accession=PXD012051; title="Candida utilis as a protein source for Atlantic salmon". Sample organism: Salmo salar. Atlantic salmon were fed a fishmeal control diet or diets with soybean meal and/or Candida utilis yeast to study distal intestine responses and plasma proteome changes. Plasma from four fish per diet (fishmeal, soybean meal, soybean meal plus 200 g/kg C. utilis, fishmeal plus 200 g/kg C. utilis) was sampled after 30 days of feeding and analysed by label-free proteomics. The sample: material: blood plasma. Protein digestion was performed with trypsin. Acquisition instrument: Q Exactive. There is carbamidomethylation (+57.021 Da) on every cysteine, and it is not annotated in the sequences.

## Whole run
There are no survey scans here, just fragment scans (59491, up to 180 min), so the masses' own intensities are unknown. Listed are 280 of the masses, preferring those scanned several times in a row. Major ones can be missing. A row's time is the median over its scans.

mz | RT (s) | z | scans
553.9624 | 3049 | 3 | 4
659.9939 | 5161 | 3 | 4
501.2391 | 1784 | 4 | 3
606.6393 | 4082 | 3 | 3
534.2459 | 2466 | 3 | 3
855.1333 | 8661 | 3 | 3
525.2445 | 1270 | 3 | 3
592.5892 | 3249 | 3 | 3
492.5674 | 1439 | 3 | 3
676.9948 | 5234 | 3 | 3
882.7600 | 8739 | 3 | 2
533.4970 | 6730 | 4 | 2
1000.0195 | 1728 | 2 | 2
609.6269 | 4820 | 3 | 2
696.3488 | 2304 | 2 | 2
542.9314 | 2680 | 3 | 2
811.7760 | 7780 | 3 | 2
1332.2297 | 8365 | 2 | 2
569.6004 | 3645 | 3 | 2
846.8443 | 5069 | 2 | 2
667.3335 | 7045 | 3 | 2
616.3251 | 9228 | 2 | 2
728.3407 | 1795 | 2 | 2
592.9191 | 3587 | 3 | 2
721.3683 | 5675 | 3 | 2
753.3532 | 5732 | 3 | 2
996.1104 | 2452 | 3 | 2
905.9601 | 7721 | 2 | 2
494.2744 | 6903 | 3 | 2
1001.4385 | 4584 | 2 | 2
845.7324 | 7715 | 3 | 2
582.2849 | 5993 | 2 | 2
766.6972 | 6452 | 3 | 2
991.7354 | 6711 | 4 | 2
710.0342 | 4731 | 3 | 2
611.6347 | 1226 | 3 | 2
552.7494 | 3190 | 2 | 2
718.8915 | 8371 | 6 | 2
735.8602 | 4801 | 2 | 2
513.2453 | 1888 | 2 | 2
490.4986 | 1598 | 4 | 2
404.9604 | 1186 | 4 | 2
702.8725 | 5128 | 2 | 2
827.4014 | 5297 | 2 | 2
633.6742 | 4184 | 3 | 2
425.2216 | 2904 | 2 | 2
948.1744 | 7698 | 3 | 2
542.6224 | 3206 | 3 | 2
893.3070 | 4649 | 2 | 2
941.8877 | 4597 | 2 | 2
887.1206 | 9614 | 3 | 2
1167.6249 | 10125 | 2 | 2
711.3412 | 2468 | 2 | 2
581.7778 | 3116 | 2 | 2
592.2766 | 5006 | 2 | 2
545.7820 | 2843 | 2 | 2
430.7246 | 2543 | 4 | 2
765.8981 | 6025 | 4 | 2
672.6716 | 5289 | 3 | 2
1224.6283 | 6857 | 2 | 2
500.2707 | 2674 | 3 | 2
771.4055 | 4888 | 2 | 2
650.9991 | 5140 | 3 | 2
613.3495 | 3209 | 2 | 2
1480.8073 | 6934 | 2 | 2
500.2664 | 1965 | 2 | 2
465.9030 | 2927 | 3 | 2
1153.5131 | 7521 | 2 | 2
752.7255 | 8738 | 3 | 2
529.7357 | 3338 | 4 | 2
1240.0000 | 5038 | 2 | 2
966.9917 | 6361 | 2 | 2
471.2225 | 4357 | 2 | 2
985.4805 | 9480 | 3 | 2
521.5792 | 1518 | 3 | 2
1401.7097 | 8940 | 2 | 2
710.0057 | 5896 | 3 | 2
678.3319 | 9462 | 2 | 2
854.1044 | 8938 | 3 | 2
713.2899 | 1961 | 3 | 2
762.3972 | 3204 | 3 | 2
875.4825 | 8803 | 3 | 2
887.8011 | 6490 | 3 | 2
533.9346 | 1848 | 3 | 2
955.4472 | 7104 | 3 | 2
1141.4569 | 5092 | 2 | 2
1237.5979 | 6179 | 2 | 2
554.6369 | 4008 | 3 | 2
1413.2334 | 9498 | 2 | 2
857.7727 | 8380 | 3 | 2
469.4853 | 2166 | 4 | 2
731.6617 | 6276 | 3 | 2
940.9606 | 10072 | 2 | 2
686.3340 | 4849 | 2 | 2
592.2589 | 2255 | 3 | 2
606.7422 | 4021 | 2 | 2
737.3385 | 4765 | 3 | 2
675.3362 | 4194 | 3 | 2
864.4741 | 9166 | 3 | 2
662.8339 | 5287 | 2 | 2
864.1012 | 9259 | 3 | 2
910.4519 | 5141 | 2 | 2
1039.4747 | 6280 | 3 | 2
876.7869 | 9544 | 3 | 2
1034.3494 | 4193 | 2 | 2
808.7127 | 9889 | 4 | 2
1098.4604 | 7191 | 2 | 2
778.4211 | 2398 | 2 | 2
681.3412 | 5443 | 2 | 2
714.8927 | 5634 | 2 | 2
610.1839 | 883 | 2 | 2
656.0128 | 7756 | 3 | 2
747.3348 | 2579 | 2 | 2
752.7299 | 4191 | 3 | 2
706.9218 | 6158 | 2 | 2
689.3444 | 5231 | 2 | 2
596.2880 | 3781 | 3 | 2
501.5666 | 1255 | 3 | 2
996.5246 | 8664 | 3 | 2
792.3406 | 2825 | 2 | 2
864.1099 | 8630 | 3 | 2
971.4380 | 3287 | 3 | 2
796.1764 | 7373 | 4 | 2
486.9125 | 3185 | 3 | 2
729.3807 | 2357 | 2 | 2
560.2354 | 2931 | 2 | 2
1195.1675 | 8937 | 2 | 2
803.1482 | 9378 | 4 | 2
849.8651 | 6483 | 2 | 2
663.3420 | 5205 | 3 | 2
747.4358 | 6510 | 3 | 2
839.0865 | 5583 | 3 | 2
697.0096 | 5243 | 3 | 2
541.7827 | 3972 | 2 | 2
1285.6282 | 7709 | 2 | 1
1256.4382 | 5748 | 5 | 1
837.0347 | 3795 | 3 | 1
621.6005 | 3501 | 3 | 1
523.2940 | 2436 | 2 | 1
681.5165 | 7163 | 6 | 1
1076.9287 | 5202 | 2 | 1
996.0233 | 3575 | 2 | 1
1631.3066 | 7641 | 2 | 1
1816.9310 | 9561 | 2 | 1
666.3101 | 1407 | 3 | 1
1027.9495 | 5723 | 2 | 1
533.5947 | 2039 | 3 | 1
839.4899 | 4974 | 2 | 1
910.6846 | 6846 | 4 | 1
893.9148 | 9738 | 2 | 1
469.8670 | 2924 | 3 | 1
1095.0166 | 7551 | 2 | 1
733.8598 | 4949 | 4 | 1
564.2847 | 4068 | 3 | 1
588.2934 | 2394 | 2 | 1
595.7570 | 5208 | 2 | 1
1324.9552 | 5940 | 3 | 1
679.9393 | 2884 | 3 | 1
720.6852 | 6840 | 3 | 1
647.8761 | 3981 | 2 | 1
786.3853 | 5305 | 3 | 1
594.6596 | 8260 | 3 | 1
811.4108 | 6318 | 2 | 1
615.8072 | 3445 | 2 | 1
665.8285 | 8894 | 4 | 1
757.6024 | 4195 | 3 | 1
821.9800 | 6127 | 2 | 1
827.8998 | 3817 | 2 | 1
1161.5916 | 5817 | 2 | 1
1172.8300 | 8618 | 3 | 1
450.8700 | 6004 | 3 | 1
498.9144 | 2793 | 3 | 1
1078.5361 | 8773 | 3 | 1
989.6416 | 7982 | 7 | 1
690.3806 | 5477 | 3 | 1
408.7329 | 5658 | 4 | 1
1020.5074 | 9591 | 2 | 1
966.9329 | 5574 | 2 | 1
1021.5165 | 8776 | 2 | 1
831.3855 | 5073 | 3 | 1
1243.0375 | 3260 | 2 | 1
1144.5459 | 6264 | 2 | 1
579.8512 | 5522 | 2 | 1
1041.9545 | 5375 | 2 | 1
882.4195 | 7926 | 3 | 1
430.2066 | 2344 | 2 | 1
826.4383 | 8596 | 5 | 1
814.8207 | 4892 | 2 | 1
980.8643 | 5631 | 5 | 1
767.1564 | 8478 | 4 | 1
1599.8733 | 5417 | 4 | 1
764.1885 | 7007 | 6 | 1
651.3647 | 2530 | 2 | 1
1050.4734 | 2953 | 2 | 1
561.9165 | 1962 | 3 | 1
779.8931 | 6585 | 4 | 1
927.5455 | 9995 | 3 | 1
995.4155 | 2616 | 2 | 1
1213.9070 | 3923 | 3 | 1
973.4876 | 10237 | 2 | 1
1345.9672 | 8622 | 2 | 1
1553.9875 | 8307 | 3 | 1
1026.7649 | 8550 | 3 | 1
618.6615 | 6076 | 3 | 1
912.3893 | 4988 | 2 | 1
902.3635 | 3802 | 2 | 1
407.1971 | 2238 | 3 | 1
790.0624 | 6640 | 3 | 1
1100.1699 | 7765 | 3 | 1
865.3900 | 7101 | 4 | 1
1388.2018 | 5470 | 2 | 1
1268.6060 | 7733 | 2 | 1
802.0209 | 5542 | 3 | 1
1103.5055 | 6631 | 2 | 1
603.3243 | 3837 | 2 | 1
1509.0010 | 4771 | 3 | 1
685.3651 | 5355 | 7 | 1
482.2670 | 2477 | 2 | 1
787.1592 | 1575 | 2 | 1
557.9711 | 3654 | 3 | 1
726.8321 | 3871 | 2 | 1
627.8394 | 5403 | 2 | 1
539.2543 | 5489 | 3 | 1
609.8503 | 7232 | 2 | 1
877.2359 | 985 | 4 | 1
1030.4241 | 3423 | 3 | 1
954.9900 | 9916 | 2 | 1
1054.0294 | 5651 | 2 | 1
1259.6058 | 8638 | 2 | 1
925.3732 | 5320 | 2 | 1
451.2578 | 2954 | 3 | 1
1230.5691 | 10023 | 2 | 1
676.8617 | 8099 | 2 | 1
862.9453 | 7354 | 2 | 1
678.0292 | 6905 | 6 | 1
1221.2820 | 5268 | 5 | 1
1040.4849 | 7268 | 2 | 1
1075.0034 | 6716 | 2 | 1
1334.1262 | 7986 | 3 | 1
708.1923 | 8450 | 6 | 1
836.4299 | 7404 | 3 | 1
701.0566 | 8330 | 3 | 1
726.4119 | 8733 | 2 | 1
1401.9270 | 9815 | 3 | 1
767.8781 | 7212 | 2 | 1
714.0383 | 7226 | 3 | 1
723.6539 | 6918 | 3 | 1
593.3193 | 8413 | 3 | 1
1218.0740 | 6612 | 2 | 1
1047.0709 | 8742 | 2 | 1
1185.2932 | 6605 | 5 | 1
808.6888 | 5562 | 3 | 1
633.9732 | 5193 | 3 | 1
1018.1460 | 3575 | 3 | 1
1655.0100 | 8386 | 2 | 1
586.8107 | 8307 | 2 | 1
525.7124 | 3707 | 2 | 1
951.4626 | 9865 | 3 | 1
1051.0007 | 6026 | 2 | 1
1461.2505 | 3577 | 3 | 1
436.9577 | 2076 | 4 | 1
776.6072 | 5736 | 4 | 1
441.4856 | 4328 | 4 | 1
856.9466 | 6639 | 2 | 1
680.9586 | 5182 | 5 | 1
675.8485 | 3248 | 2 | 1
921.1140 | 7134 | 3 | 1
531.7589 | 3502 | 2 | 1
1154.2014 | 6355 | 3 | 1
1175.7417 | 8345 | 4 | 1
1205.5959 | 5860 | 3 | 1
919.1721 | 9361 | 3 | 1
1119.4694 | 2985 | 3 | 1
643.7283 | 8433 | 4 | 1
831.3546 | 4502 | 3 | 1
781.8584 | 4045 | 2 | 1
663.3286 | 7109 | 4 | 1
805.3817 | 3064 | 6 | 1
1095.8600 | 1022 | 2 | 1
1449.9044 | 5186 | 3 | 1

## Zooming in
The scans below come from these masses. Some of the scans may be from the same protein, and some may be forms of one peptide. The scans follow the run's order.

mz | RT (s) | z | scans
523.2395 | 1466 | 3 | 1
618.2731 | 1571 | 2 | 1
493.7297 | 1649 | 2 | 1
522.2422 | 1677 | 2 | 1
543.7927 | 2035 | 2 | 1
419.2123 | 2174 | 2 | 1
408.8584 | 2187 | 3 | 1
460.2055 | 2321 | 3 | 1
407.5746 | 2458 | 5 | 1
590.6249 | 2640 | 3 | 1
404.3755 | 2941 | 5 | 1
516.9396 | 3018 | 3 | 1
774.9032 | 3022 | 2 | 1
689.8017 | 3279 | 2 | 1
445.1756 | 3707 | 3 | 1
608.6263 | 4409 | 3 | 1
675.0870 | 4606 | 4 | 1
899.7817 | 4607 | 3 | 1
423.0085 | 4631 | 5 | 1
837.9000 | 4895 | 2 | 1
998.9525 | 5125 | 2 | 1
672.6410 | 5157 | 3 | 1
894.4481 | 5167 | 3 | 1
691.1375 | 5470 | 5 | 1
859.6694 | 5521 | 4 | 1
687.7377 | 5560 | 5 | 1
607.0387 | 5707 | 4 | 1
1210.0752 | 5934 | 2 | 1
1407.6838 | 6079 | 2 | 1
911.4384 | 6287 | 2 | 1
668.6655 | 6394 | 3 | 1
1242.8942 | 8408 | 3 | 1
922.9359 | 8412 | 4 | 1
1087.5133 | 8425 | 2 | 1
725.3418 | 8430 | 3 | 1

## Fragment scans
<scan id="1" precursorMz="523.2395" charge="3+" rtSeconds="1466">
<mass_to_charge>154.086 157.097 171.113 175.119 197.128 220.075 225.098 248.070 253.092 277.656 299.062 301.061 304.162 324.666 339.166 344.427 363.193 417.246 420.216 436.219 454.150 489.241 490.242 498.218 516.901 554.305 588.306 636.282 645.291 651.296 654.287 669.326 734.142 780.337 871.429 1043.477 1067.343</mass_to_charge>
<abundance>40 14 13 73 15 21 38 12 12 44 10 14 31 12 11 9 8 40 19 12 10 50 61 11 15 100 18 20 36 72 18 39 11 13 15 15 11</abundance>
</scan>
Possible identities:
* CSKFGDTTDHIER via the M+2 peak - 99%
Peak annotations: 554.305 y(4); 175.119 y(1); 277.656 y(4)^2+; 417.246 y(3); 669.326 y(5); 225.098 int DH-CO; 304.162 y(2); 220.075 a(2); 516.901 prec-NH3^3+; 1043.477 y(9); 871.429 y(7); 436.219 y(7)^2+; 248.070 b(2); 253.092 int DH

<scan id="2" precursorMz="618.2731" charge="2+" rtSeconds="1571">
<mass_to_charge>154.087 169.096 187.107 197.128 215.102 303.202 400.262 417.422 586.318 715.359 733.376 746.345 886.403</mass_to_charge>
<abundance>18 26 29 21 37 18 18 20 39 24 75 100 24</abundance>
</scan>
Possible identities:
* VDAGM(ox)CGPEGVK - 90%
Peak annotations: 746.345 y(7); 586.318 y(6); 215.102 b(2); 187.107 a(2); 886.403 y(9)-CH4SO; 303.202 y(3)

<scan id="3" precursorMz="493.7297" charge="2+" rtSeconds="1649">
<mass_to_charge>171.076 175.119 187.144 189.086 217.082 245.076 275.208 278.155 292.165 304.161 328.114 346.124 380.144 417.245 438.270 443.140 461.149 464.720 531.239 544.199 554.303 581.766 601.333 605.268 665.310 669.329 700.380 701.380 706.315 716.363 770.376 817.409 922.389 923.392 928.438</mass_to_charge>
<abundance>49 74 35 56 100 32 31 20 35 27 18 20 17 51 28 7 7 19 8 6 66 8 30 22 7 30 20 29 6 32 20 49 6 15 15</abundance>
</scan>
Possible identities:
* DTTDHIER - 99%
Peak annotations: 217.082 b(2); 175.119 y(1); 554.303 y(4); 189.086 a(2); 417.245 y(3); 669.329 y(5); 304.161 y(2); 770.376 y(6)

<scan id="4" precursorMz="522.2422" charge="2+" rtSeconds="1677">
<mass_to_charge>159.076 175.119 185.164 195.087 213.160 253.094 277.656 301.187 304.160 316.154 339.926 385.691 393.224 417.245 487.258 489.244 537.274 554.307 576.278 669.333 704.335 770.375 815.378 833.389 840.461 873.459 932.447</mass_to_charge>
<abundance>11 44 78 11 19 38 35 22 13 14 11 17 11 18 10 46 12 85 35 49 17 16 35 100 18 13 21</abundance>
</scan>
Compared with scan 3, this peptide measures about 57.03 Da heavier. Recurring here: that scan's y(1), y(2), y(3), y(4), y(5) and y(6).
Possible identities:
* GDTTDHIER - 99%
Peak annotations: 554.307 y(4); 669.333 y(5); 175.119 y(1); 277.656 y(4)^2+; 417.245 y(3); 385.691 y(6)^2+; 770.375 y(6); 304.160 y(2); 537.274 y(4)-NH3

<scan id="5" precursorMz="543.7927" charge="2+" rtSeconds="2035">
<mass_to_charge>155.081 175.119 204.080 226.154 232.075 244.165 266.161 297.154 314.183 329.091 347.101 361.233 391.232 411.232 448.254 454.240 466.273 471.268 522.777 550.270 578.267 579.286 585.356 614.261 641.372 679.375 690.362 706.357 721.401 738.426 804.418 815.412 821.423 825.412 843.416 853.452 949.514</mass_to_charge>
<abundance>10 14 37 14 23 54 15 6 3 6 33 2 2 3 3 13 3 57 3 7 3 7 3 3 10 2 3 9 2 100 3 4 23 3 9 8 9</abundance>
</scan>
Possible identities:
* HKLEMGFPK - 99%
Peak annotations: 244.165 y(2); 821.423 y(7); 266.161 b(2); 226.154 y(2)-H2O; 843.416 b(7); 949.514 y(8); 825.412 b(7)-H2O; 448.254 y(4); 361.233 b(3)-H2O; 391.232 y(3)
Likely interfering peptide: CADPGIPAGAR [z=2] - 175.119 y(1); 232.075 b(2); 347.101 b(3); 471.268 y(5); 614.261 b(6); 641.372 y(7); 738.426 y(8); 853.452 y(9)

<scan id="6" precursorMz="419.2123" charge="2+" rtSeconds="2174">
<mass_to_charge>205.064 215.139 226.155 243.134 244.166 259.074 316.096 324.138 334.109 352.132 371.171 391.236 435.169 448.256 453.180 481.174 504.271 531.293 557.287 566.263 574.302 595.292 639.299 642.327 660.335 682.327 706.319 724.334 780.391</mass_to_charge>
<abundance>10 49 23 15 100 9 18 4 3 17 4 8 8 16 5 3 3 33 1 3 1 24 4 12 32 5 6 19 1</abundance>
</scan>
Compared with scan 5, the neutral mass is about 249.16 Da lighter. Shared peaks include scan 5's y(2), y(3) and y(4).
Possible identities:
* LEM(ox)GFPK - 99%
Peak annotations: 244.166 y(2); 215.139 a(2); 531.293 y(5)-CH4SO; 660.335 y(6)-CH4SO; 595.292 y(5); 226.155 y(2)-H2O; 724.334 y(6); 316.096 int EM(ox)G-H2O; 352.132 int M(ox)GF; 448.256 y(4); 243.134 b(2); 205.064 int M(ox)G; 391.236 y(3); 706.319 y(6)-H2O; 481.174 int EM(ox)GF; 334.109 int EM(ox)G

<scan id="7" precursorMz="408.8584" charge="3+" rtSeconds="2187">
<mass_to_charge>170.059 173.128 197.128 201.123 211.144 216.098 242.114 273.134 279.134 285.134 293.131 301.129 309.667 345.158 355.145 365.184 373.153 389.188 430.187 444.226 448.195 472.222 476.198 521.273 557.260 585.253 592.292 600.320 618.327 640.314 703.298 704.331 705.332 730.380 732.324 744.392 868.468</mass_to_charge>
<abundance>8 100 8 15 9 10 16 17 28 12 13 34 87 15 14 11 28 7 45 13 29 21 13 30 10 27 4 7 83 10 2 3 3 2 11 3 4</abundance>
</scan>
Possible identities:
* HYFHFQSMK - 99%
Peak annotations: 430.187 b(3)-H2O; 301.129 b(2); 448.195 b(3); 585.253 b(4); 273.134 a(2); 293.131 b(4)^2+; 365.184 y(3); 732.324 b(5); 640.314 y(5); 557.260 a(4); 389.188 y(6)^2+; 704.331 a(5)

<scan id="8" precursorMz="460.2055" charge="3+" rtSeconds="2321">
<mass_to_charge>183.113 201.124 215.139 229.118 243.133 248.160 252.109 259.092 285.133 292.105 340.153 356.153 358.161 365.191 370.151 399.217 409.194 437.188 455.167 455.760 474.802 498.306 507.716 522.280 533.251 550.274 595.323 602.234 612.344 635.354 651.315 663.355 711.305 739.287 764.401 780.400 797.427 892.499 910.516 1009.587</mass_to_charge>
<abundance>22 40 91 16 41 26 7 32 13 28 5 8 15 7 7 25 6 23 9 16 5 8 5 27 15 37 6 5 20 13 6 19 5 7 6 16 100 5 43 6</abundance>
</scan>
Possible identities:
* GN(-nh3)HYFHFQSMK - 40%
Peak annotations: 292.105 b(3); 455.167 b(4); 365.191 y(3); 370.151 b(6)^2+; 739.287 b(6); 602.234 b(5); 507.716 b(8)^2+

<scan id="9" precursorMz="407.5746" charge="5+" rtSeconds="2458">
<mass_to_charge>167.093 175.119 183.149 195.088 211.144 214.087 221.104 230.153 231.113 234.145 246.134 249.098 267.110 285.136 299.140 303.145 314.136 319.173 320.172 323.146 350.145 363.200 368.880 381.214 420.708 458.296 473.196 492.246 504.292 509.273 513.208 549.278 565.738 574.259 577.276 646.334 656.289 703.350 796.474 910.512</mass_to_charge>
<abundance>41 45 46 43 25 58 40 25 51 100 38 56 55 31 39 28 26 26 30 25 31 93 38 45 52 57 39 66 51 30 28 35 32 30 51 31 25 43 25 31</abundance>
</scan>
Possible identities:
* FM(ox)EHYYCFHGHQFSK - 99%
Peak annotations: 234.145 y(2); 363.200 y(3)-H2O; 492.246 y(4)-NH3; 420.708 y(7)^2+; 231.113 b(2)-CH4SO; 381.214 y(3); 703.350 y(6); 246.134 y(4)-H2O^2+; 646.334 y(5); 574.259 y(9)^2+; 509.273 y(4); 323.146 int GHQ

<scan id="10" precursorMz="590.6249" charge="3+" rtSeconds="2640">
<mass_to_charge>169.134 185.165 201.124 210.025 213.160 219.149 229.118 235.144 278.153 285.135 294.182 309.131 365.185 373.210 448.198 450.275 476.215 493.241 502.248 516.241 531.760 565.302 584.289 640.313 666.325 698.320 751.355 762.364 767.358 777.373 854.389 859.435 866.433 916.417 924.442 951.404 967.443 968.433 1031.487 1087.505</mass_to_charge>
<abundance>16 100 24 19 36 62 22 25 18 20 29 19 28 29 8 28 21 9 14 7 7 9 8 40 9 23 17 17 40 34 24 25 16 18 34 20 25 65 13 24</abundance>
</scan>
Possible identities:
* VFKGNHYFHFQSMK - 99%
Peak annotations: 219.149 a(2); 640.313 y(5); 924.442 y(7); 777.373 y(6); 365.185 y(3); 1087.505 y(8); 698.320 y(11)^2+; 476.215 y(4)-NH3; 309.131 int GNH; 278.153 y(2); 762.364 y(12)^2+; 493.241 y(4); 448.198 int HYF

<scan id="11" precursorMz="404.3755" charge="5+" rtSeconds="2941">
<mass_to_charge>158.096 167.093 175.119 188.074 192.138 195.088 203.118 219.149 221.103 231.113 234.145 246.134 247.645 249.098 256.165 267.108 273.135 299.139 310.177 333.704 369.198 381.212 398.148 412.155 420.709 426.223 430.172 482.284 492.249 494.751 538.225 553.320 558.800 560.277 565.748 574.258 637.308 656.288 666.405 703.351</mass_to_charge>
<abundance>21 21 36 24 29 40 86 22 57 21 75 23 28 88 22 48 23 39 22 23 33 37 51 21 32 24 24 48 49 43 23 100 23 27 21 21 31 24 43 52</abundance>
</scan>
Compared with scan 9, this peptide measures about 16.00 Da lighter. Shared peaks include scan 9's y(2), y(3), y(6), y(7)^2+ and y(9)^2+.
Possible identities:
* FMEHYYCFHGHQFSK - 90%
Peak annotations: 234.145 y(2); 703.351 y(6); 398.148 int MEH; 492.249 y(4)-NH3; 381.212 y(3); 420.709 y(7)^2+; 430.172 int EHY; 246.134 y(4)-H2O^2+; 574.258 y(9)^2+; 565.748 y(9)-NH3^2+

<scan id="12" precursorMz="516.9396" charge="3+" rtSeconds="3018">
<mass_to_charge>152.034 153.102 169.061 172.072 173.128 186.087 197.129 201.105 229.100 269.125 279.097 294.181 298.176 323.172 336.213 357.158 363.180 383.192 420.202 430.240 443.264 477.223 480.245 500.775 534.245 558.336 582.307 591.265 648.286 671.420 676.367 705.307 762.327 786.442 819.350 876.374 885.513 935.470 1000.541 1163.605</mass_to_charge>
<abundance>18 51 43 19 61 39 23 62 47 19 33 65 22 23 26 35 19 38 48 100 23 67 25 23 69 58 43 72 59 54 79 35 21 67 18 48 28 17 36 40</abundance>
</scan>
Possible identities:
* GQTVYDVDLKASPR - 99%
Peak annotations: 430.240 y(4); 786.442 y(7); 558.336 y(5); 671.420 y(6); 582.307 y(10)^2+; 169.061 b(2)-NH3; 1163.605 y(10); 186.087 b(2); 1000.541 y(9); 885.513 y(8); 336.213 y(6)^2+; 443.264 y(8)^2+; 500.775 y(9)^2+; 269.125 b(3)-H2O

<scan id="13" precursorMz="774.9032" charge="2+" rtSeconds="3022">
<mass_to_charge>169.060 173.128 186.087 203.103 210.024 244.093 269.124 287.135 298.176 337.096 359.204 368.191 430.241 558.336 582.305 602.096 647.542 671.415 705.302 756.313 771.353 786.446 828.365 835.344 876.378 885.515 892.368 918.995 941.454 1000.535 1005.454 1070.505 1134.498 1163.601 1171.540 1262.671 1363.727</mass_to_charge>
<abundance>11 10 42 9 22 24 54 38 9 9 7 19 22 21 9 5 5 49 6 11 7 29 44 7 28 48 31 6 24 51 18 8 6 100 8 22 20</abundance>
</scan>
Same neutral mass as scan 12, in a different charge state and at about the same time. The peaks in common include that scan's y(4), y(5), y(6), y(7), y(8), y(9), y(10) and y(10)^2+.
Possible identities:
* GQTVYDVDLKASPR - 99%
Peak annotations: 1163.601 y(10); 269.124 b(3)-H2O; 1000.535 y(9); 671.415 y(6); 885.515 y(8); 186.087 b(2); 287.135 b(3); 786.446 y(7); 1262.671 y(11); 430.241 y(4); 558.336 y(5); 1363.727 y(12); 368.191 b(4)-H2O; 169.060 b(2)-NH3; 582.305 y(10)^2+; 359.204 y(3)

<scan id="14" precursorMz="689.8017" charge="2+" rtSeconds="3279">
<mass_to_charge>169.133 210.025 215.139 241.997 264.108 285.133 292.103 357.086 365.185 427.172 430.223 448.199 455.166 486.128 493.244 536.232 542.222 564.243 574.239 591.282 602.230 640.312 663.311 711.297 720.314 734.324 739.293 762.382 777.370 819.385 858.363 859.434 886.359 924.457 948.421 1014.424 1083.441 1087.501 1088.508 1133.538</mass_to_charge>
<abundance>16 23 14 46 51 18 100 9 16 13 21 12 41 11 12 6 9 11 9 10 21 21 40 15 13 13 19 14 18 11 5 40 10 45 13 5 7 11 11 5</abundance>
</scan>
Against scan 7, this peptide measures about 154.04 Da heavier. Shared peaks include that scan's y(3) and y(5). Moved by the same mass: that scan's b(2) to 455.166 (b(4) here), b(3) to 602.230 (b(5) here), b(4) to 739.293 (b(6) here), b(5) to 886.359 (b(7) here).
Possible identities:
* GN(-nh3)HYFHFQSMK - 70%
Peak annotations: 292.103 b(3); 264.108 a(3); 455.166 b(4); 602.230 b(5); 640.312 y(5); 739.293 b(6); 285.133 int FH; 777.370 y(6); 365.185 y(3); 711.297 a(6); 427.172 a(4); 448.199 int HYF; 493.244 y(4); 1088.508 y(8) isotope; 1087.501 y(8); 886.359 b(7); 574.239 a(5); 542.222 b(9)-H2O^2+; 1083.441 b(9)-H2O; 1014.424 b(8); 858.363 a(7)

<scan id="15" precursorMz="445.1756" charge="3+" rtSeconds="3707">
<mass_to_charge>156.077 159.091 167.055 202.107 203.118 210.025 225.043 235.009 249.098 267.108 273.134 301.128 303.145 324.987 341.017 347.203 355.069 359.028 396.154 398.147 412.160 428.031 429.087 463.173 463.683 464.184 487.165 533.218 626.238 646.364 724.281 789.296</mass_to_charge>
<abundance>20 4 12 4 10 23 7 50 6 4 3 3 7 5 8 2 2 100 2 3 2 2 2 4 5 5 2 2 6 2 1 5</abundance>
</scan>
Possible identities:
* FMEHYYCFH - 90%
Peak annotations: 156.077 y(1); 303.145 y(2); 626.238 y(4); 789.296 y(5); 464.184 y(6)^2+ isotope; 463.683 y(6)^2+; 463.173 y(3); 396.154 y(8)^3+

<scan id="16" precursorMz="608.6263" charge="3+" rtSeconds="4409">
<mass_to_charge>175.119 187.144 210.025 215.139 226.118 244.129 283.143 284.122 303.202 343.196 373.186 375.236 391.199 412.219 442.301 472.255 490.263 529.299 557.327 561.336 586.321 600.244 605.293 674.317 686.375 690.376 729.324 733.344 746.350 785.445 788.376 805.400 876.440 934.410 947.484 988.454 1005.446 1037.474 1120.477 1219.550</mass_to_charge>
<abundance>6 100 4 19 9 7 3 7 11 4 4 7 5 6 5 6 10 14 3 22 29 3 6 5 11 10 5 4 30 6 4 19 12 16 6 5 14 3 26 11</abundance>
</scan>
Compared with scan 2, the neutral mass is about 588.33 Da heavier. Recurring here: that scan's y(3), y(6) and y(7).
Possible identities:
* TLFDKVDAGMCGPEGVK - 99%
Peak annotations: 187.144 a(2); 746.350 y(7); 586.321 y(6); 1120.477 y(11); 215.139 b(2); 934.410 y(9); 529.299 y(5); 1005.446 y(10); 303.202 y(3); 1219.550 y(12); 490.263 int FDKV; 284.122 int GPE; 244.129 int DK; 947.484 b(9); 674.317 y(13)^2+; 391.199 int FDK; 729.324 y(7)-NH3; 343.196 int DKV

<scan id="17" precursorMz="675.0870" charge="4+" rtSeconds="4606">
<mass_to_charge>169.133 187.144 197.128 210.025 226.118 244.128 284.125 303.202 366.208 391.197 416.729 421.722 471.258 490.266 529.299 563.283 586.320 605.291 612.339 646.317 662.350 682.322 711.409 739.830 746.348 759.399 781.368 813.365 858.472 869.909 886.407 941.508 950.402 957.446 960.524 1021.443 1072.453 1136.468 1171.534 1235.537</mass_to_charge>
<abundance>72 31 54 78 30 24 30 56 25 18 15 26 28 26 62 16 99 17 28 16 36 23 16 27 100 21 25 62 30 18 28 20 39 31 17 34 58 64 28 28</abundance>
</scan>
Compared with scan 2, this peptide measures about 1461.79 Da heavier. The peaks in common include that scan's y(3), y(6) and y(7).
Possible identities:
* VPVKEGTFTLFDKVDAGM(ox)CGPEGVK - 99%
Peak annotations: 746.348 y(7); 586.320 y(6); 169.133 a(2); 1136.468 y(11); 813.365 y(15)^2+; 529.299 y(5); 303.202 y(3); 197.128 b(2); 950.402 y(9); 1021.443 y(10); 957.446 y(10)-CH4SO; 284.125 int GPE; 858.472 b(8); 886.407 y(9)-CH4SO; 471.258 b(9)-H2O^2+; 1235.537 y(12); 1171.534 y(12)-CH4SO; 739.830 y(14)^2+; 490.266 int FDKV; 781.368 y(15)-CH4SO^2+; 244.128 int DK; 682.322 y(13)^2+; 941.508 b(9)-H2O; 869.909 y(16)^2+; 391.197 int FDK; 711.409 b(7)

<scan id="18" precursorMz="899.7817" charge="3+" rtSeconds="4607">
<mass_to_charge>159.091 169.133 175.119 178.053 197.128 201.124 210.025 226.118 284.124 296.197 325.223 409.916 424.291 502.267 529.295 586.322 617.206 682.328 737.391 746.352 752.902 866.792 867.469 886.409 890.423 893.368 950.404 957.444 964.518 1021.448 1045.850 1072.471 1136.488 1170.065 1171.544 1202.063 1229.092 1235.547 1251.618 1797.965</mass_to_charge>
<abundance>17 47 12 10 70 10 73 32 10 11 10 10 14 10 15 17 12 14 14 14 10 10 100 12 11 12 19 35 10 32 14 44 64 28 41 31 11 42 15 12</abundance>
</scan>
Same neutral mass as scan 17, at another charge and at about the same time. The peaks in common include that scan's y(5), y(6), y(7), y(9), y(10), y(11), y(12) and y(13)^2+.
Possible identities:
* VPVKEGTFTLFDKVDAGM(ox)CGPEGVK - 99%
Peak annotations: 197.128 b(2); 1136.488 y(11); 169.133 a(2); 1072.471 y(11)-CH4SO; 1235.547 y(12); 1171.544 y(12)-CH4SO; 957.444 y(10)-CH4SO; 1021.448 y(10); 950.404 y(9); 586.322 y(6); 529.295 y(5); 424.291 b(4); 682.328 y(13)^2+; 746.352 y(7); 893.368 y(8); 886.409 y(9)-CH4SO; 296.197 b(3); 325.223 int PVK; 284.124 int GPE

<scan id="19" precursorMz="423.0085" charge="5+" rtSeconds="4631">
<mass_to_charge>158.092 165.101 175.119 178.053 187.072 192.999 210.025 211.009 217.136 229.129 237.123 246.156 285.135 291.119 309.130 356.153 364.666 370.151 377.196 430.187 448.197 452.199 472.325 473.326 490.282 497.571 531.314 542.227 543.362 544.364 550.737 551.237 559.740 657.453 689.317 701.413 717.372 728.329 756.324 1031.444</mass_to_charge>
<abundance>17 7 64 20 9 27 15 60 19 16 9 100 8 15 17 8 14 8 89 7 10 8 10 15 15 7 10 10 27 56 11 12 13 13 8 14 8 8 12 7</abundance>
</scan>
Possible identities:
* GNHYFHFQSMKIMLMAR - 99%
Peak annotations: 246.156 y(2); 377.196 y(3); 175.119 y(1); 309.130 b(3); 158.092 y(1)-NH3; 229.129 y(2)-NH3; 490.282 y(4); 291.119 b(3)-H2O; 559.740 b(9)^2+; 756.324 b(6); 551.237 b(9)-NH3^2+; 550.737 b(9)-H2O^2+; 448.197 int HYF; 452.199 b(7)^2+; 689.317 b(11)^2+; 728.329 a(6); 285.135 int FH; 717.372 y(6)-NH3; 370.151 b(6)-NH3^2+; 497.571 b(12)^3+; 1031.444 b(8)

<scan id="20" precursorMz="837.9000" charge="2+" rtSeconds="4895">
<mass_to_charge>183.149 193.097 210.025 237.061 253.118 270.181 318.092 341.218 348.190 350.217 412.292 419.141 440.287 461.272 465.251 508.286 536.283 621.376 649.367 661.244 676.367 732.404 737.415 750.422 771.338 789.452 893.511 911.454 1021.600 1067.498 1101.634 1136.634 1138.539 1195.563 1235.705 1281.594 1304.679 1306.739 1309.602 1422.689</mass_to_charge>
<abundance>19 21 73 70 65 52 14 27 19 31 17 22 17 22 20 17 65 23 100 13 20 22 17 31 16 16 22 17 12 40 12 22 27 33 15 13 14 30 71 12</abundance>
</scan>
Possible identities:
* VHLDAITSDDAGNIYA - 99%
Peak annotations: 649.367 b(6); 1309.602 b(13); 253.118 y(2); 536.283 b(5); 1067.498 b(10); 1195.563 b(12); 750.422 b(7); 350.217 b(3); 1138.539 b(11); 621.376 a(6); 732.404 b(7)-H2O; 419.141 int TSDD; 465.251 b(4); 348.190 y(3)-H2O; 508.286 a(5); 318.092 int SDD; 1422.689 b(14)

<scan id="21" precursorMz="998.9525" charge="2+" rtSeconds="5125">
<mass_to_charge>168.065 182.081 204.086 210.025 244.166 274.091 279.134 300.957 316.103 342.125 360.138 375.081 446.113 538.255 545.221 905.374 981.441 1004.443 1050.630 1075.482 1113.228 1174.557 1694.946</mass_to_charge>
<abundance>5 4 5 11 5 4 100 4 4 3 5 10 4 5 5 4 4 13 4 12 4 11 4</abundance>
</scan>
Possible identities:
* CKGLEMDAVAVTEEGQPY - 90%
Peak annotations: 279.134 y(2); 1004.443 b(9); 1075.482 b(10); 1174.557 b(11); 360.138 int TEE; 538.255 b(10)^2+; 182.081 y(1); 905.374 b(8)

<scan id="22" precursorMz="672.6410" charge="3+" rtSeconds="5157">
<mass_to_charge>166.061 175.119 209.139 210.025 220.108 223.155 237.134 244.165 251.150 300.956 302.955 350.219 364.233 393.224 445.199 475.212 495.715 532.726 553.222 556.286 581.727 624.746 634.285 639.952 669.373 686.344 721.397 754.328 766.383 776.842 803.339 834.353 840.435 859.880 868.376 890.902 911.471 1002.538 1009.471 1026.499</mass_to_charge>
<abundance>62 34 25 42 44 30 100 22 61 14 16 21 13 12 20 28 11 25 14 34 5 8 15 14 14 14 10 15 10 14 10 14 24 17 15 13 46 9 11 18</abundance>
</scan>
Possible identities:
* VHLDAITSDDAGNIYAFR, carrying a calcium ion in place of two protons (+37.947 Da) at an undetermined site - 90%
Peak annotations: 237.134 b(2); 251.150 int HL; 911.471 y(8); 556.286 y(4); 175.119 y(1); 223.155 int HL-CO; 209.139 a(2); 840.435 y(7); 350.219 b(3); 1026.499 y(9); 553.222 b(10)^2+; 669.373 y(5); 393.224 y(3); 1009.471 y(9)-NH3; 495.715 b(9)^2+; 803.339 b(15)-H2O^2+; 766.383 y(6)-NH3; 624.746 y(11)-H2O^2+; 581.727 y(10)-NH3^2+

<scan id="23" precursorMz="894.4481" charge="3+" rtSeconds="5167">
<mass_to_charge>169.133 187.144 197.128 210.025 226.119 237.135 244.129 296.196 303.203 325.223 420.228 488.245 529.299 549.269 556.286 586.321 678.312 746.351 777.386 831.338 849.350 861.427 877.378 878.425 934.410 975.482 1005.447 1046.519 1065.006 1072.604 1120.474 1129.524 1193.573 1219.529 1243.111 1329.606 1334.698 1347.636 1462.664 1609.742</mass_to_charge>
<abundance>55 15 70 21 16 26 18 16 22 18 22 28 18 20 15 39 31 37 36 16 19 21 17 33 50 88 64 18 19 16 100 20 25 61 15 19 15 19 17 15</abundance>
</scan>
Against scan 17, this peptide measures about 16.00 Da lighter. Recurring here: scan 17's b(2), y(3), y(5), y(6) and y(7). Moved by the same mass: that scan's y(9) to 934.410, y(10) to 1005.447, y(11) to 1120.474.
Possible identities:
* VPVKEGTFTLFDKVDAGMCGPEGVK - 99%
Peak annotations: 1120.474 y(11); 197.128 b(2); 1005.447 y(10); 169.133 a(2); 934.410 y(9); 586.321 y(6); 746.351 y(7); 1193.573 y(22)^2+; 303.203 y(3); 861.427 y(24)^3+; 1129.524 y(21)^2+; 1065.006 y(20)^2+; 1347.636 y(13); 325.223 int PVK; 529.299 y(5); 244.129 int DK; 1462.664 y(14); 1072.604 b(10); 296.196 b(3); 1334.698 b(12); 1243.111 y(23)^2+; 1609.742 y(15)

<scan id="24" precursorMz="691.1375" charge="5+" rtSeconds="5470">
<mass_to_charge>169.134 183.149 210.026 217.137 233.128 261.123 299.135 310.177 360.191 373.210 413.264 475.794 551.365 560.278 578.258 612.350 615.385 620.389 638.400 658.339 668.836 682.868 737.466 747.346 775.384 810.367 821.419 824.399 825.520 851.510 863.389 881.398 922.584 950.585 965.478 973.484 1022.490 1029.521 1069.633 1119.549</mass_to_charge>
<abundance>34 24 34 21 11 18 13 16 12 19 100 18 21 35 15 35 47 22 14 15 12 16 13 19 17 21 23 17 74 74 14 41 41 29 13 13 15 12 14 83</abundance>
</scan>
Possible identities:
* ELHSEVDAVFSYENHLYM(ox)IKDDKVYVYK via the M+1 peak - 35%
* ELHSEVDAVFSYEN(deam)HLYM(ox)IKDDKVYVYK - 20%
Peak annotations for the leading candidate: 881.398 b(8); 810.367 b(7); 824.399 y(19)^3+; 775.384 y(18)^3+; 310.177 y(2); 578.258 b(5)-H2O; 863.389 b(8)-H2O; 1029.521 y(8)

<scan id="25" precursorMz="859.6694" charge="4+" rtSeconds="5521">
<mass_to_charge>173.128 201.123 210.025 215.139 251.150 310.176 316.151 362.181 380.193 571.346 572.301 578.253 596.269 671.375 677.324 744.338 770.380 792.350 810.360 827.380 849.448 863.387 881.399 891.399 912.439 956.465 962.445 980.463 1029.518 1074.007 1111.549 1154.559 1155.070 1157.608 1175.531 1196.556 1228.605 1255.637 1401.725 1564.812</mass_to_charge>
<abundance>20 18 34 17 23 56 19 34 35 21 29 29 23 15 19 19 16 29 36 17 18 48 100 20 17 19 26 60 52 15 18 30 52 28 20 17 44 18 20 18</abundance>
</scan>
Possible identities:
* ELHSEVDAVFSYEN(deam)HLYMIKDDKVYVYK - 85%
* ELHSEVDAVFSYENHLYMIKDDKVYVYK via the M+1 peak - 5%
Peak annotations for the leading candidate: 881.399 b(8); 980.463 b(9); 310.176 y(2); 1155.070 y(18)^2+; 1029.518 y(8); 863.387 b(8)-H2O; 1228.605 y(19)^2+; 810.360 b(7); 380.193 b(3); 362.181 b(3)-H2O; 792.350 b(7)-H2O; 572.301 y(4); 578.253 b(5)-H2O; 1157.608 y(9); 962.445 b(9)-H2O; 596.269 b(5); 251.150 int LH; 1401.725 y(11); 316.151 int SEV; 677.324 b(6)-H2O; 1111.549 y(17)^2+; 1564.812 y(12); 1196.556 b(11)-H2O; 215.139 a(2); 770.380 y(18)^3+; 671.375 y(5)

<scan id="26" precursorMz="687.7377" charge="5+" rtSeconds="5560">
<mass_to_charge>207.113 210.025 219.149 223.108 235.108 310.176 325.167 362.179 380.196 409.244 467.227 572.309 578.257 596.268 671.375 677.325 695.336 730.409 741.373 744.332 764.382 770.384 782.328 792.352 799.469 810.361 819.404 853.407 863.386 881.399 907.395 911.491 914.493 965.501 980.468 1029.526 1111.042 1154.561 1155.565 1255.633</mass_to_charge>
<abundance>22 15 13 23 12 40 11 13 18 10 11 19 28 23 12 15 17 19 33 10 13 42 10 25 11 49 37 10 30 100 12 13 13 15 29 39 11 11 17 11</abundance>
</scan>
Against scan 25, the neutral mass is about 1.00 Da lighter. Recurring here: scan 25's b(5), b(7), b(8), b(9), y(2), y(4), y(5) and y(8). Shifted by that mass, divided by the ion's charge: that scan's y(17)^2+ to 1111.042, y(18)^2+ to 1154.561.
Possible identities:
* ELHSEVDAVFSYENHLYMIKDDKVYVYK - 99%
Peak annotations: 881.399 b(8); 810.361 b(7); 310.176 y(2); 1029.526 y(8); 863.386 b(8)-H2O; 980.468 b(9); 578.257 b(5)-H2O; 792.352 b(7)-H2O; 596.268 b(5); 207.113 int FS-CO; 572.309 y(4); 380.196 b(3); 695.336 b(6); 677.325 b(6)-H2O; 914.493 y(7); 362.179 b(3)-H2O; 235.108 int FS; 671.375 y(5); 1111.042 y(17)^2+; 799.469 y(6); 467.227 b(4); 1154.561 y(18)^2+; 853.407 a(8); 409.244 y(3)

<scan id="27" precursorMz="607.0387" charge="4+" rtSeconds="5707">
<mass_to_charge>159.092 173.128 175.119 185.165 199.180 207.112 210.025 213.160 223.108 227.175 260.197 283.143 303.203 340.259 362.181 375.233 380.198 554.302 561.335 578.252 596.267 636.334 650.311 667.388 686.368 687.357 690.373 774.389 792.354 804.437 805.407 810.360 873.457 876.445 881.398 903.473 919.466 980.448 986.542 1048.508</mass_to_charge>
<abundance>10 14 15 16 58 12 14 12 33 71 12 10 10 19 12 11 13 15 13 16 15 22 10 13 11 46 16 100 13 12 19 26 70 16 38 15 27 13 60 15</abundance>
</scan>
Against scan 25, this peptide measures about 1010.52 Da lighter. Recurring here: that scan's b(3), b(5), b(7) and b(8). Shifted by that mass: scan 25's y(12) to 554.302 (y(4) here).
Possible identities:
* ELHSEVDAVFSYEN(deam)HLYMIK - 98%
Peak annotations: 881.398 b(8); 919.466 y(7); 810.360 b(7); 578.252 b(5)-H2O; 1048.508 y(8); 596.267 b(5); 554.302 y(4); 792.354 b(7)-H2O; 380.198 b(3); 667.388 y(5); 362.181 b(3)-H2O; 260.197 y(2); 804.437 y(6)

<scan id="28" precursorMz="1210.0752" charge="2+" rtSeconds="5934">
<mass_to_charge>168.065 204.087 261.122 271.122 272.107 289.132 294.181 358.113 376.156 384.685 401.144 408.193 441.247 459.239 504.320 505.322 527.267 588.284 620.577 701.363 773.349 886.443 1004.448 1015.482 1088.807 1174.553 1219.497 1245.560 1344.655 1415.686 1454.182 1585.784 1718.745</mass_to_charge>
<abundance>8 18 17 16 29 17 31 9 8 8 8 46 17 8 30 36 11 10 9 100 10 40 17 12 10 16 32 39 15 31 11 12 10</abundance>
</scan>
Relative to scan 21, this peptide measures about 422.25 Da heavier. The peaks in common include scan 21's b(9) and b(11). Moved by the same mass: scan 21's y(2) to 701.363 (y(5) here).
Possible identities:
* CKGLEMDAVAVTEEGQPYFFK - 99%
Peak annotations: 701.363 y(5); 408.193 int PYF; 886.443 y(7); 1245.560 y(10); 1415.686 y(12); 294.181 y(2); 272.107 b(2)-NH3; 1004.448 b(9); 261.122 int PY; 289.132 b(2); 441.247 y(3); 271.122 b(2)-H2O; 1174.553 b(11); 1344.655 y(11); 1585.784 y(14); 1015.482 y(8); 588.284 b(5); 1718.745 b(16); 459.239 b(4)

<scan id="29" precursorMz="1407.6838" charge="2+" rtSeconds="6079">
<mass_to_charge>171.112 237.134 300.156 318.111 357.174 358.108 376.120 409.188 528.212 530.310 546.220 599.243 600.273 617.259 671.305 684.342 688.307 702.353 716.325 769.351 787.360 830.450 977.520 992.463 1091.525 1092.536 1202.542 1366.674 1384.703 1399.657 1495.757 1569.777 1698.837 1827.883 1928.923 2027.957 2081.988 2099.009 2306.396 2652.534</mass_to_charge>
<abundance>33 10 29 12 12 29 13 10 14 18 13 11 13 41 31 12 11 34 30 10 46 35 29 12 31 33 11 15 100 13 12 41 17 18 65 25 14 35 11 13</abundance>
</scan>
Possible identities:
* GLEMDAVAVTEEGQPYFFKGDHVFK - 90%
Peak annotations: 1384.703 y(11); 1928.923 y(16); 787.360 b(8); 1569.777 y(13); 617.259 b(6); 830.450 y(7); 2099.009 y(18); 702.353 y(6); 171.112 b(2); 716.325 b(7); 300.156 b(3); 358.108 int EMD-H2O; 977.520 y(8); 2027.957 y(17); 1827.883 y(15); 530.310 y(4); 1698.837 y(14); 1366.674 y(11)-H2O; 2081.988 y(18)-NH3; 528.212 b(5)-H2O; 546.220 b(5); 376.120 int EMD; 318.111 int MDA; 1495.757 y(12)-NH3; 357.174 int DAVA; 684.342 y(6)-H2O; 599.243 b(6)-H2O; 1202.542 b(22)-H2O^2+; 769.351 b(8)-H2O; 237.134 int HV

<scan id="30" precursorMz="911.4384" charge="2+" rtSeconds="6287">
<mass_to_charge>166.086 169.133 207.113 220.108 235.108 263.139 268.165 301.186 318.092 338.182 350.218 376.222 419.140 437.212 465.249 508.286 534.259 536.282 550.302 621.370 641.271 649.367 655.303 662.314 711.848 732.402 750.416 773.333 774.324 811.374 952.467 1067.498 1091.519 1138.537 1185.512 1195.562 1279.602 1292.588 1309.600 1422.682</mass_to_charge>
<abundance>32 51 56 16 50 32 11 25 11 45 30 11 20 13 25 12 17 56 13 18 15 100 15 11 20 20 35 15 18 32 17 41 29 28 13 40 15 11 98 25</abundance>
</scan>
Compared with scan 20, the neutral mass is about 147.08 Da heavier. The peaks in common include that scan's b(5), b(6), b(7), b(10), b(11), b(12), b(13) and b(14).
Possible identities:
* VHLDAITSDDAGNIYAF - 99%
Peak annotations: 649.367 b(6); 1309.600 b(13); 536.282 b(5); 207.113 int YA-CO; 235.108 int YA; 1067.498 b(10); 1195.562 b(12); 750.416 b(7); 166.086 y(1); 350.218 b(3); 1138.537 b(11); 465.249 b(4); 1422.682 b(14); 732.402 b(7)-H2O; 711.848 b(14)^2+; 419.140 int TSDD; 621.370 a(6); 952.467 b(9); 534.259 b(10)^2+; 655.303 b(13)^2+; 437.212 int HLDA; 508.286 a(5); 318.092 int SDD; 1292.588 b(13)-NH3

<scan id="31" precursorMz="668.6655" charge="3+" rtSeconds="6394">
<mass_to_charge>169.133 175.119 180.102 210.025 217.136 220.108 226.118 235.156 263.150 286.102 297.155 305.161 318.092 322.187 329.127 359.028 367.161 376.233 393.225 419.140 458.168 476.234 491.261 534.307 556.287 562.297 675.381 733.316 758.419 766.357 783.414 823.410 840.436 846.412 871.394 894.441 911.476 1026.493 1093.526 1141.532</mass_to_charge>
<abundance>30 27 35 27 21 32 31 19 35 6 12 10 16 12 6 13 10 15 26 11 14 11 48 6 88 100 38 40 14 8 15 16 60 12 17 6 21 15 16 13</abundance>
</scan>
Relative to scan 22, the neutral mass is about 11.93 Da lighter. The peaks in common include that scan's y(1), y(3), y(4), y(7), y(8) and y(9).
Possible identities:
* (+26)-VHLDAITSDDAGNIYAFR - 90%
Peak annotations: 562.297 b(5); 556.287 y(4); 840.436 y(7); 491.261 b(4); 675.381 b(6); 263.150 b(2); 175.119 y(1); 393.225 y(3); 911.476 y(8); 235.156 a(2); 318.092 int SDD; 1093.526 b(10); 823.410 y(7)-NH3; 376.233 b(3); 1026.493 y(9); 783.414 y(6); 758.419 b(7)-H2O; 1141.532 y(10); 322.187 y(2); 419.140 int TSDD; 305.161 y(2)-NH3; 894.441 y(8)-NH3

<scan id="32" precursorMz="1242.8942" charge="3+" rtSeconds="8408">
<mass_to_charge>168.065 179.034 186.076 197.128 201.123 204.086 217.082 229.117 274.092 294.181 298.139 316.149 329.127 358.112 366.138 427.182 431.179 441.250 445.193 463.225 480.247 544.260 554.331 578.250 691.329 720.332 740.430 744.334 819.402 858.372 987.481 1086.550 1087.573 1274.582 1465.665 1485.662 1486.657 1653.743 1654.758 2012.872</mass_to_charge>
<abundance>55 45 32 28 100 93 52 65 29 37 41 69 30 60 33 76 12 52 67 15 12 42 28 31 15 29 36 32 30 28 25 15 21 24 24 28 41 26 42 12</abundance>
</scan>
Possible identities:
* DISEVFPGIPDHLDAAVVCPAPDCEEDSVIFFK and a calcium ion in place of two protons (+37.947 Da), position not fixed by the fragments - 40%
Peak annotations: 201.123 a(2); 427.182 b(4)-H2O; 316.149 b(3); 445.193 b(4); 229.117 b(2); 441.250 y(3); 217.082 int SE; 544.260 b(5); 1654.758 y(14) isotope; 1486.657 y(12) isotope; 298.139 b(3)-H2O; 294.181 y(2); 740.430 y(6); 329.127 int CPA; 858.372 b(16)^2+; 1485.662 y(12); 554.331 y(4); 1653.743 y(14); 691.329 b(6); 431.179 int EDSV

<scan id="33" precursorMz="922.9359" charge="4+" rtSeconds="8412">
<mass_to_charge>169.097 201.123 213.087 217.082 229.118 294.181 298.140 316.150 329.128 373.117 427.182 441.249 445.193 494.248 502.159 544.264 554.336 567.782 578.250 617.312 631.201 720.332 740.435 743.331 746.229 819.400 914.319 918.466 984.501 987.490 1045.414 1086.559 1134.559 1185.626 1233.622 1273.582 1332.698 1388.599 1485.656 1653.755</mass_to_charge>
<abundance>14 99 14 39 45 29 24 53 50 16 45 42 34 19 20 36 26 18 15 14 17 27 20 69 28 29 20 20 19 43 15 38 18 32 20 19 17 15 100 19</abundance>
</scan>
Possible identities:
* DISEVFPGIPDHLDAAVVCPAPDCEEDSVIFFK - 90%
Peak annotations: 1485.656 y(12); 201.123 a(2); 743.331 y(12)^2+; 316.150 b(3); 329.128 int CPA; 229.118 b(2); 427.182 b(4)-H2O; 441.249 y(3); 217.082 int SE; 544.264 b(5); 445.193 b(4); 294.181 y(2); 746.229 int PDCEED; 554.336 y(4); 298.140 b(3)-H2O; 740.435 y(6); 502.159 int PDCE; 1273.582 y(10); 984.501 y(8); 1653.755 y(14); 631.201 int PDCEE; 373.117 int PDC; 1388.599 y(11); 169.097 int PA; 213.087 int PD

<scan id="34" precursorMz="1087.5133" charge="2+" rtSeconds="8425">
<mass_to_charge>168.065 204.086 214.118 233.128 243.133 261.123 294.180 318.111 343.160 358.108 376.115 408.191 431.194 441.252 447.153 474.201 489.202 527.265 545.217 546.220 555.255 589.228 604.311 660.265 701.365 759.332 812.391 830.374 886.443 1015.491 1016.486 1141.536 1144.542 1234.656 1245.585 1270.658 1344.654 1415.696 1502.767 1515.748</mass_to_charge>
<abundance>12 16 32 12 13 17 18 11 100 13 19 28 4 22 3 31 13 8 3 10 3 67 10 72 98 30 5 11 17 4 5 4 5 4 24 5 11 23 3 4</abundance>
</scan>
Compared with scan 28, the neutral mass is about 245.12 Da lighter. Shared peaks include scan 28's y(2), y(3), y(5), y(7), y(8), y(10), y(11) and y(12). Shifted by that mass: that scan's b(4) to 214.118 (b(2) here), b(5) to 343.160 (b(3) here), b(9) to 759.332 (b(7) here).
Possible identities:
* (carb)-GLEMDAVAVTEEGQPYFFK - 90%
Peak annotations: 343.160 b(3); 701.365 y(5); 660.265 b(6); 589.228 b(5); 214.118 b(2); 474.201 b(4); 759.332 b(7); 408.191 int PYF; 1245.585 y(10); 1415.696 y(12); 441.252 y(3); 376.115 int EMD; 294.180 y(2); 886.443 y(7); 261.123 int PY; 358.108 int EMD-H2O; 243.133 int LE; 489.202 int LEMD; 233.128 int PY-CO; 1344.654 y(11); 318.111 int MDA; 830.374 b(8); 604.311 y(4); 1144.542 y(9); 812.391 y(6)-NH3; 1016.486 y(8) isotope; 1015.491 y(8); 447.153 int EMDA

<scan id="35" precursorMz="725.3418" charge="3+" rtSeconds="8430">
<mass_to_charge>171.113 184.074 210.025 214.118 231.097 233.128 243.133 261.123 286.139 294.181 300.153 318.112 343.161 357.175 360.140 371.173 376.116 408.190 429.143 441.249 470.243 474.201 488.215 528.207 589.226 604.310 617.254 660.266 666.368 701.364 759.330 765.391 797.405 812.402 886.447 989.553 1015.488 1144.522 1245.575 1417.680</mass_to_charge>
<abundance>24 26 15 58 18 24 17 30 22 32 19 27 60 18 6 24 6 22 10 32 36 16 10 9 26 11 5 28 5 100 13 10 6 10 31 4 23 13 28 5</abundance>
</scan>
Same neutral mass as scan 34, at another charge and at about the same time. Shared peaks include that scan's y(2), y(3), y(4), y(5), y(7), y(8), y(9) and y(10).
Possible identities:
* (carb)-GLEMDAVAVTEEGQPYFFK - 90%
Peak annotations: 701.364 y(5); 343.161 b(3); 214.118 b(2); 441.249 y(3); 294.181 y(2); 886.447 y(7); 261.123 int PY; 660.266 b(6); 1245.575 y(10); 318.112 int MDA; 589.226 b(5); 171.113 int AV; 233.128 int PY-CO; 1015.488 y(8); 408.190 int PYF; 286.139 int DAV; 357.175 int DAVA; 231.097 int TE; 243.133 int LE; 474.201 b(4); 1144.522 y(9); 759.330 b(7); 604.310 y(4); 812.402 y(6)-NH3; 376.116 int EMD; 360.140 int TEE

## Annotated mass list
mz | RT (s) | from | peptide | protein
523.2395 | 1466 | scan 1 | CSKFGDTTDHIER via the M+2 peak | hpxa
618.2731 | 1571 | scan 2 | VDAGM(ox)CGPEGVK | hpxa
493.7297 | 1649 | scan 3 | DTTDHIER | hpxa
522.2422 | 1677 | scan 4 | GDTTDHIER | hpxa
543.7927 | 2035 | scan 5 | HKLEMGFPK | hpxa
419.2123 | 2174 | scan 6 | LEM(ox)GFPK | hpxa
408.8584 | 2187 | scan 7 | HYFHFQSMK | hpxa
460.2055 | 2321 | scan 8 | GN(-nh3)HYFHFQSMK (only a guess) | hpxa, if the peptide is right
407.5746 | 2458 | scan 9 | FM(ox)EHYYCFHGHQFSK | hpxa
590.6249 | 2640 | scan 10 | VFKGNHYFHFQSMK | hpxa
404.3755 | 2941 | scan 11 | FMEHYYCFHGHQFSK | hpxa
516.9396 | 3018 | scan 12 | GQTVYDVDLKASPR | hpxa
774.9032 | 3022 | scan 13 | GQTVYDVDLKASPR | hpxa
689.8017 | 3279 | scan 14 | GN(-nh3)HYFHFQSMK (uncertain) | hpxa, if the peptide is right
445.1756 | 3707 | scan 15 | FMEHYYCFH | hpxa
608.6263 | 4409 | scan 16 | TLFDKVDAGMCGPEGVK | hpxa
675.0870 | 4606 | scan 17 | VPVKEGTFTLFDKVDAGM(ox)CGPEGVK | hpxa
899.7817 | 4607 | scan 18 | VPVKEGTFTLFDKVDAGM(ox)CGPEGVK | hpxa
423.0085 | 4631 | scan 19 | GNHYFHFQSMKIMLMAR | hpxa
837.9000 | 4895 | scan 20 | VHLDAITSDDAGNIYA | hpxa
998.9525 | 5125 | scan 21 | CKGLEMDAVAVTEEGQPY | hpxa
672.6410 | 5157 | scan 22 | VHLDAITSDDAGNIYAFR and a calcium ion in place of two protons (+37.947 Da), position not fixed by the fragments | hpxa
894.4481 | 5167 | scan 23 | VPVKEGTFTLFDKVDAGMCGPEGVK | hpxa
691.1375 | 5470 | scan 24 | ELHSEVDAVFSYENHLYM(ox)IKDDKVYVYK via the M+1 peak (only a guess) | hpxa, if the peptide is right
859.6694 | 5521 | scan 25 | ELHSEVDAVFSYEN(deam)HLYMIKDDKVYVYK | hpxa
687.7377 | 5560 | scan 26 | ELHSEVDAVFSYENHLYMIKDDKVYVYK | hpxa
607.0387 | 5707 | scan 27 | ELHSEVDAVFSYEN(deam)HLYMIK | hpxa
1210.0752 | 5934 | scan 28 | CKGLEMDAVAVTEEGQPYFFK | hpxa
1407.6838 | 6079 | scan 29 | GLEMDAVAVTEEGQPYFFKGDHVFK | hpxa
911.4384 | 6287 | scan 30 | VHLDAITSDDAGNIYAF | hpxa
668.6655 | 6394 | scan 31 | (+26)-VHLDAITSDDAGNIYAFR | hpxa
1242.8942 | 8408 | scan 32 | DISEVFPGIPDHLDAAVVCPAPDCEEDSVIFFK + a calcium ion in place of two protons (+37.947 Da) (site open) (only a guess) | hpxa, if the peptide is right
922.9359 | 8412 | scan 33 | DISEVFPGIPDHLDAAVVCPAPDCEEDSVIFFK | hpxa
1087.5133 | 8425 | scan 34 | (carb)-GLEMDAVAVTEEGQPYFFK | hpxa
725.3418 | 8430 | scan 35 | (carb)-GLEMDAVAVTEEGQPYFFK | hpxa

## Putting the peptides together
- Scans 1, 2, 3, 4, 5, 6, 7, 9, 10, 11, 12, 13, 15, 16, 17, 18, 19, 20, 21, 22, 23, 25, 26, 27, 28, 29, 30, 31, 33, 34 and 35: 24 peptides of Hemopexin (hpxa, A0A1S3PQV6). These scans cover residues 52-78, 135-176, 207-221, 244-256, 262-279, 304-331 and 373-431 of its 448 residues. Scans 8, 14, 24 and 32 may belong here too.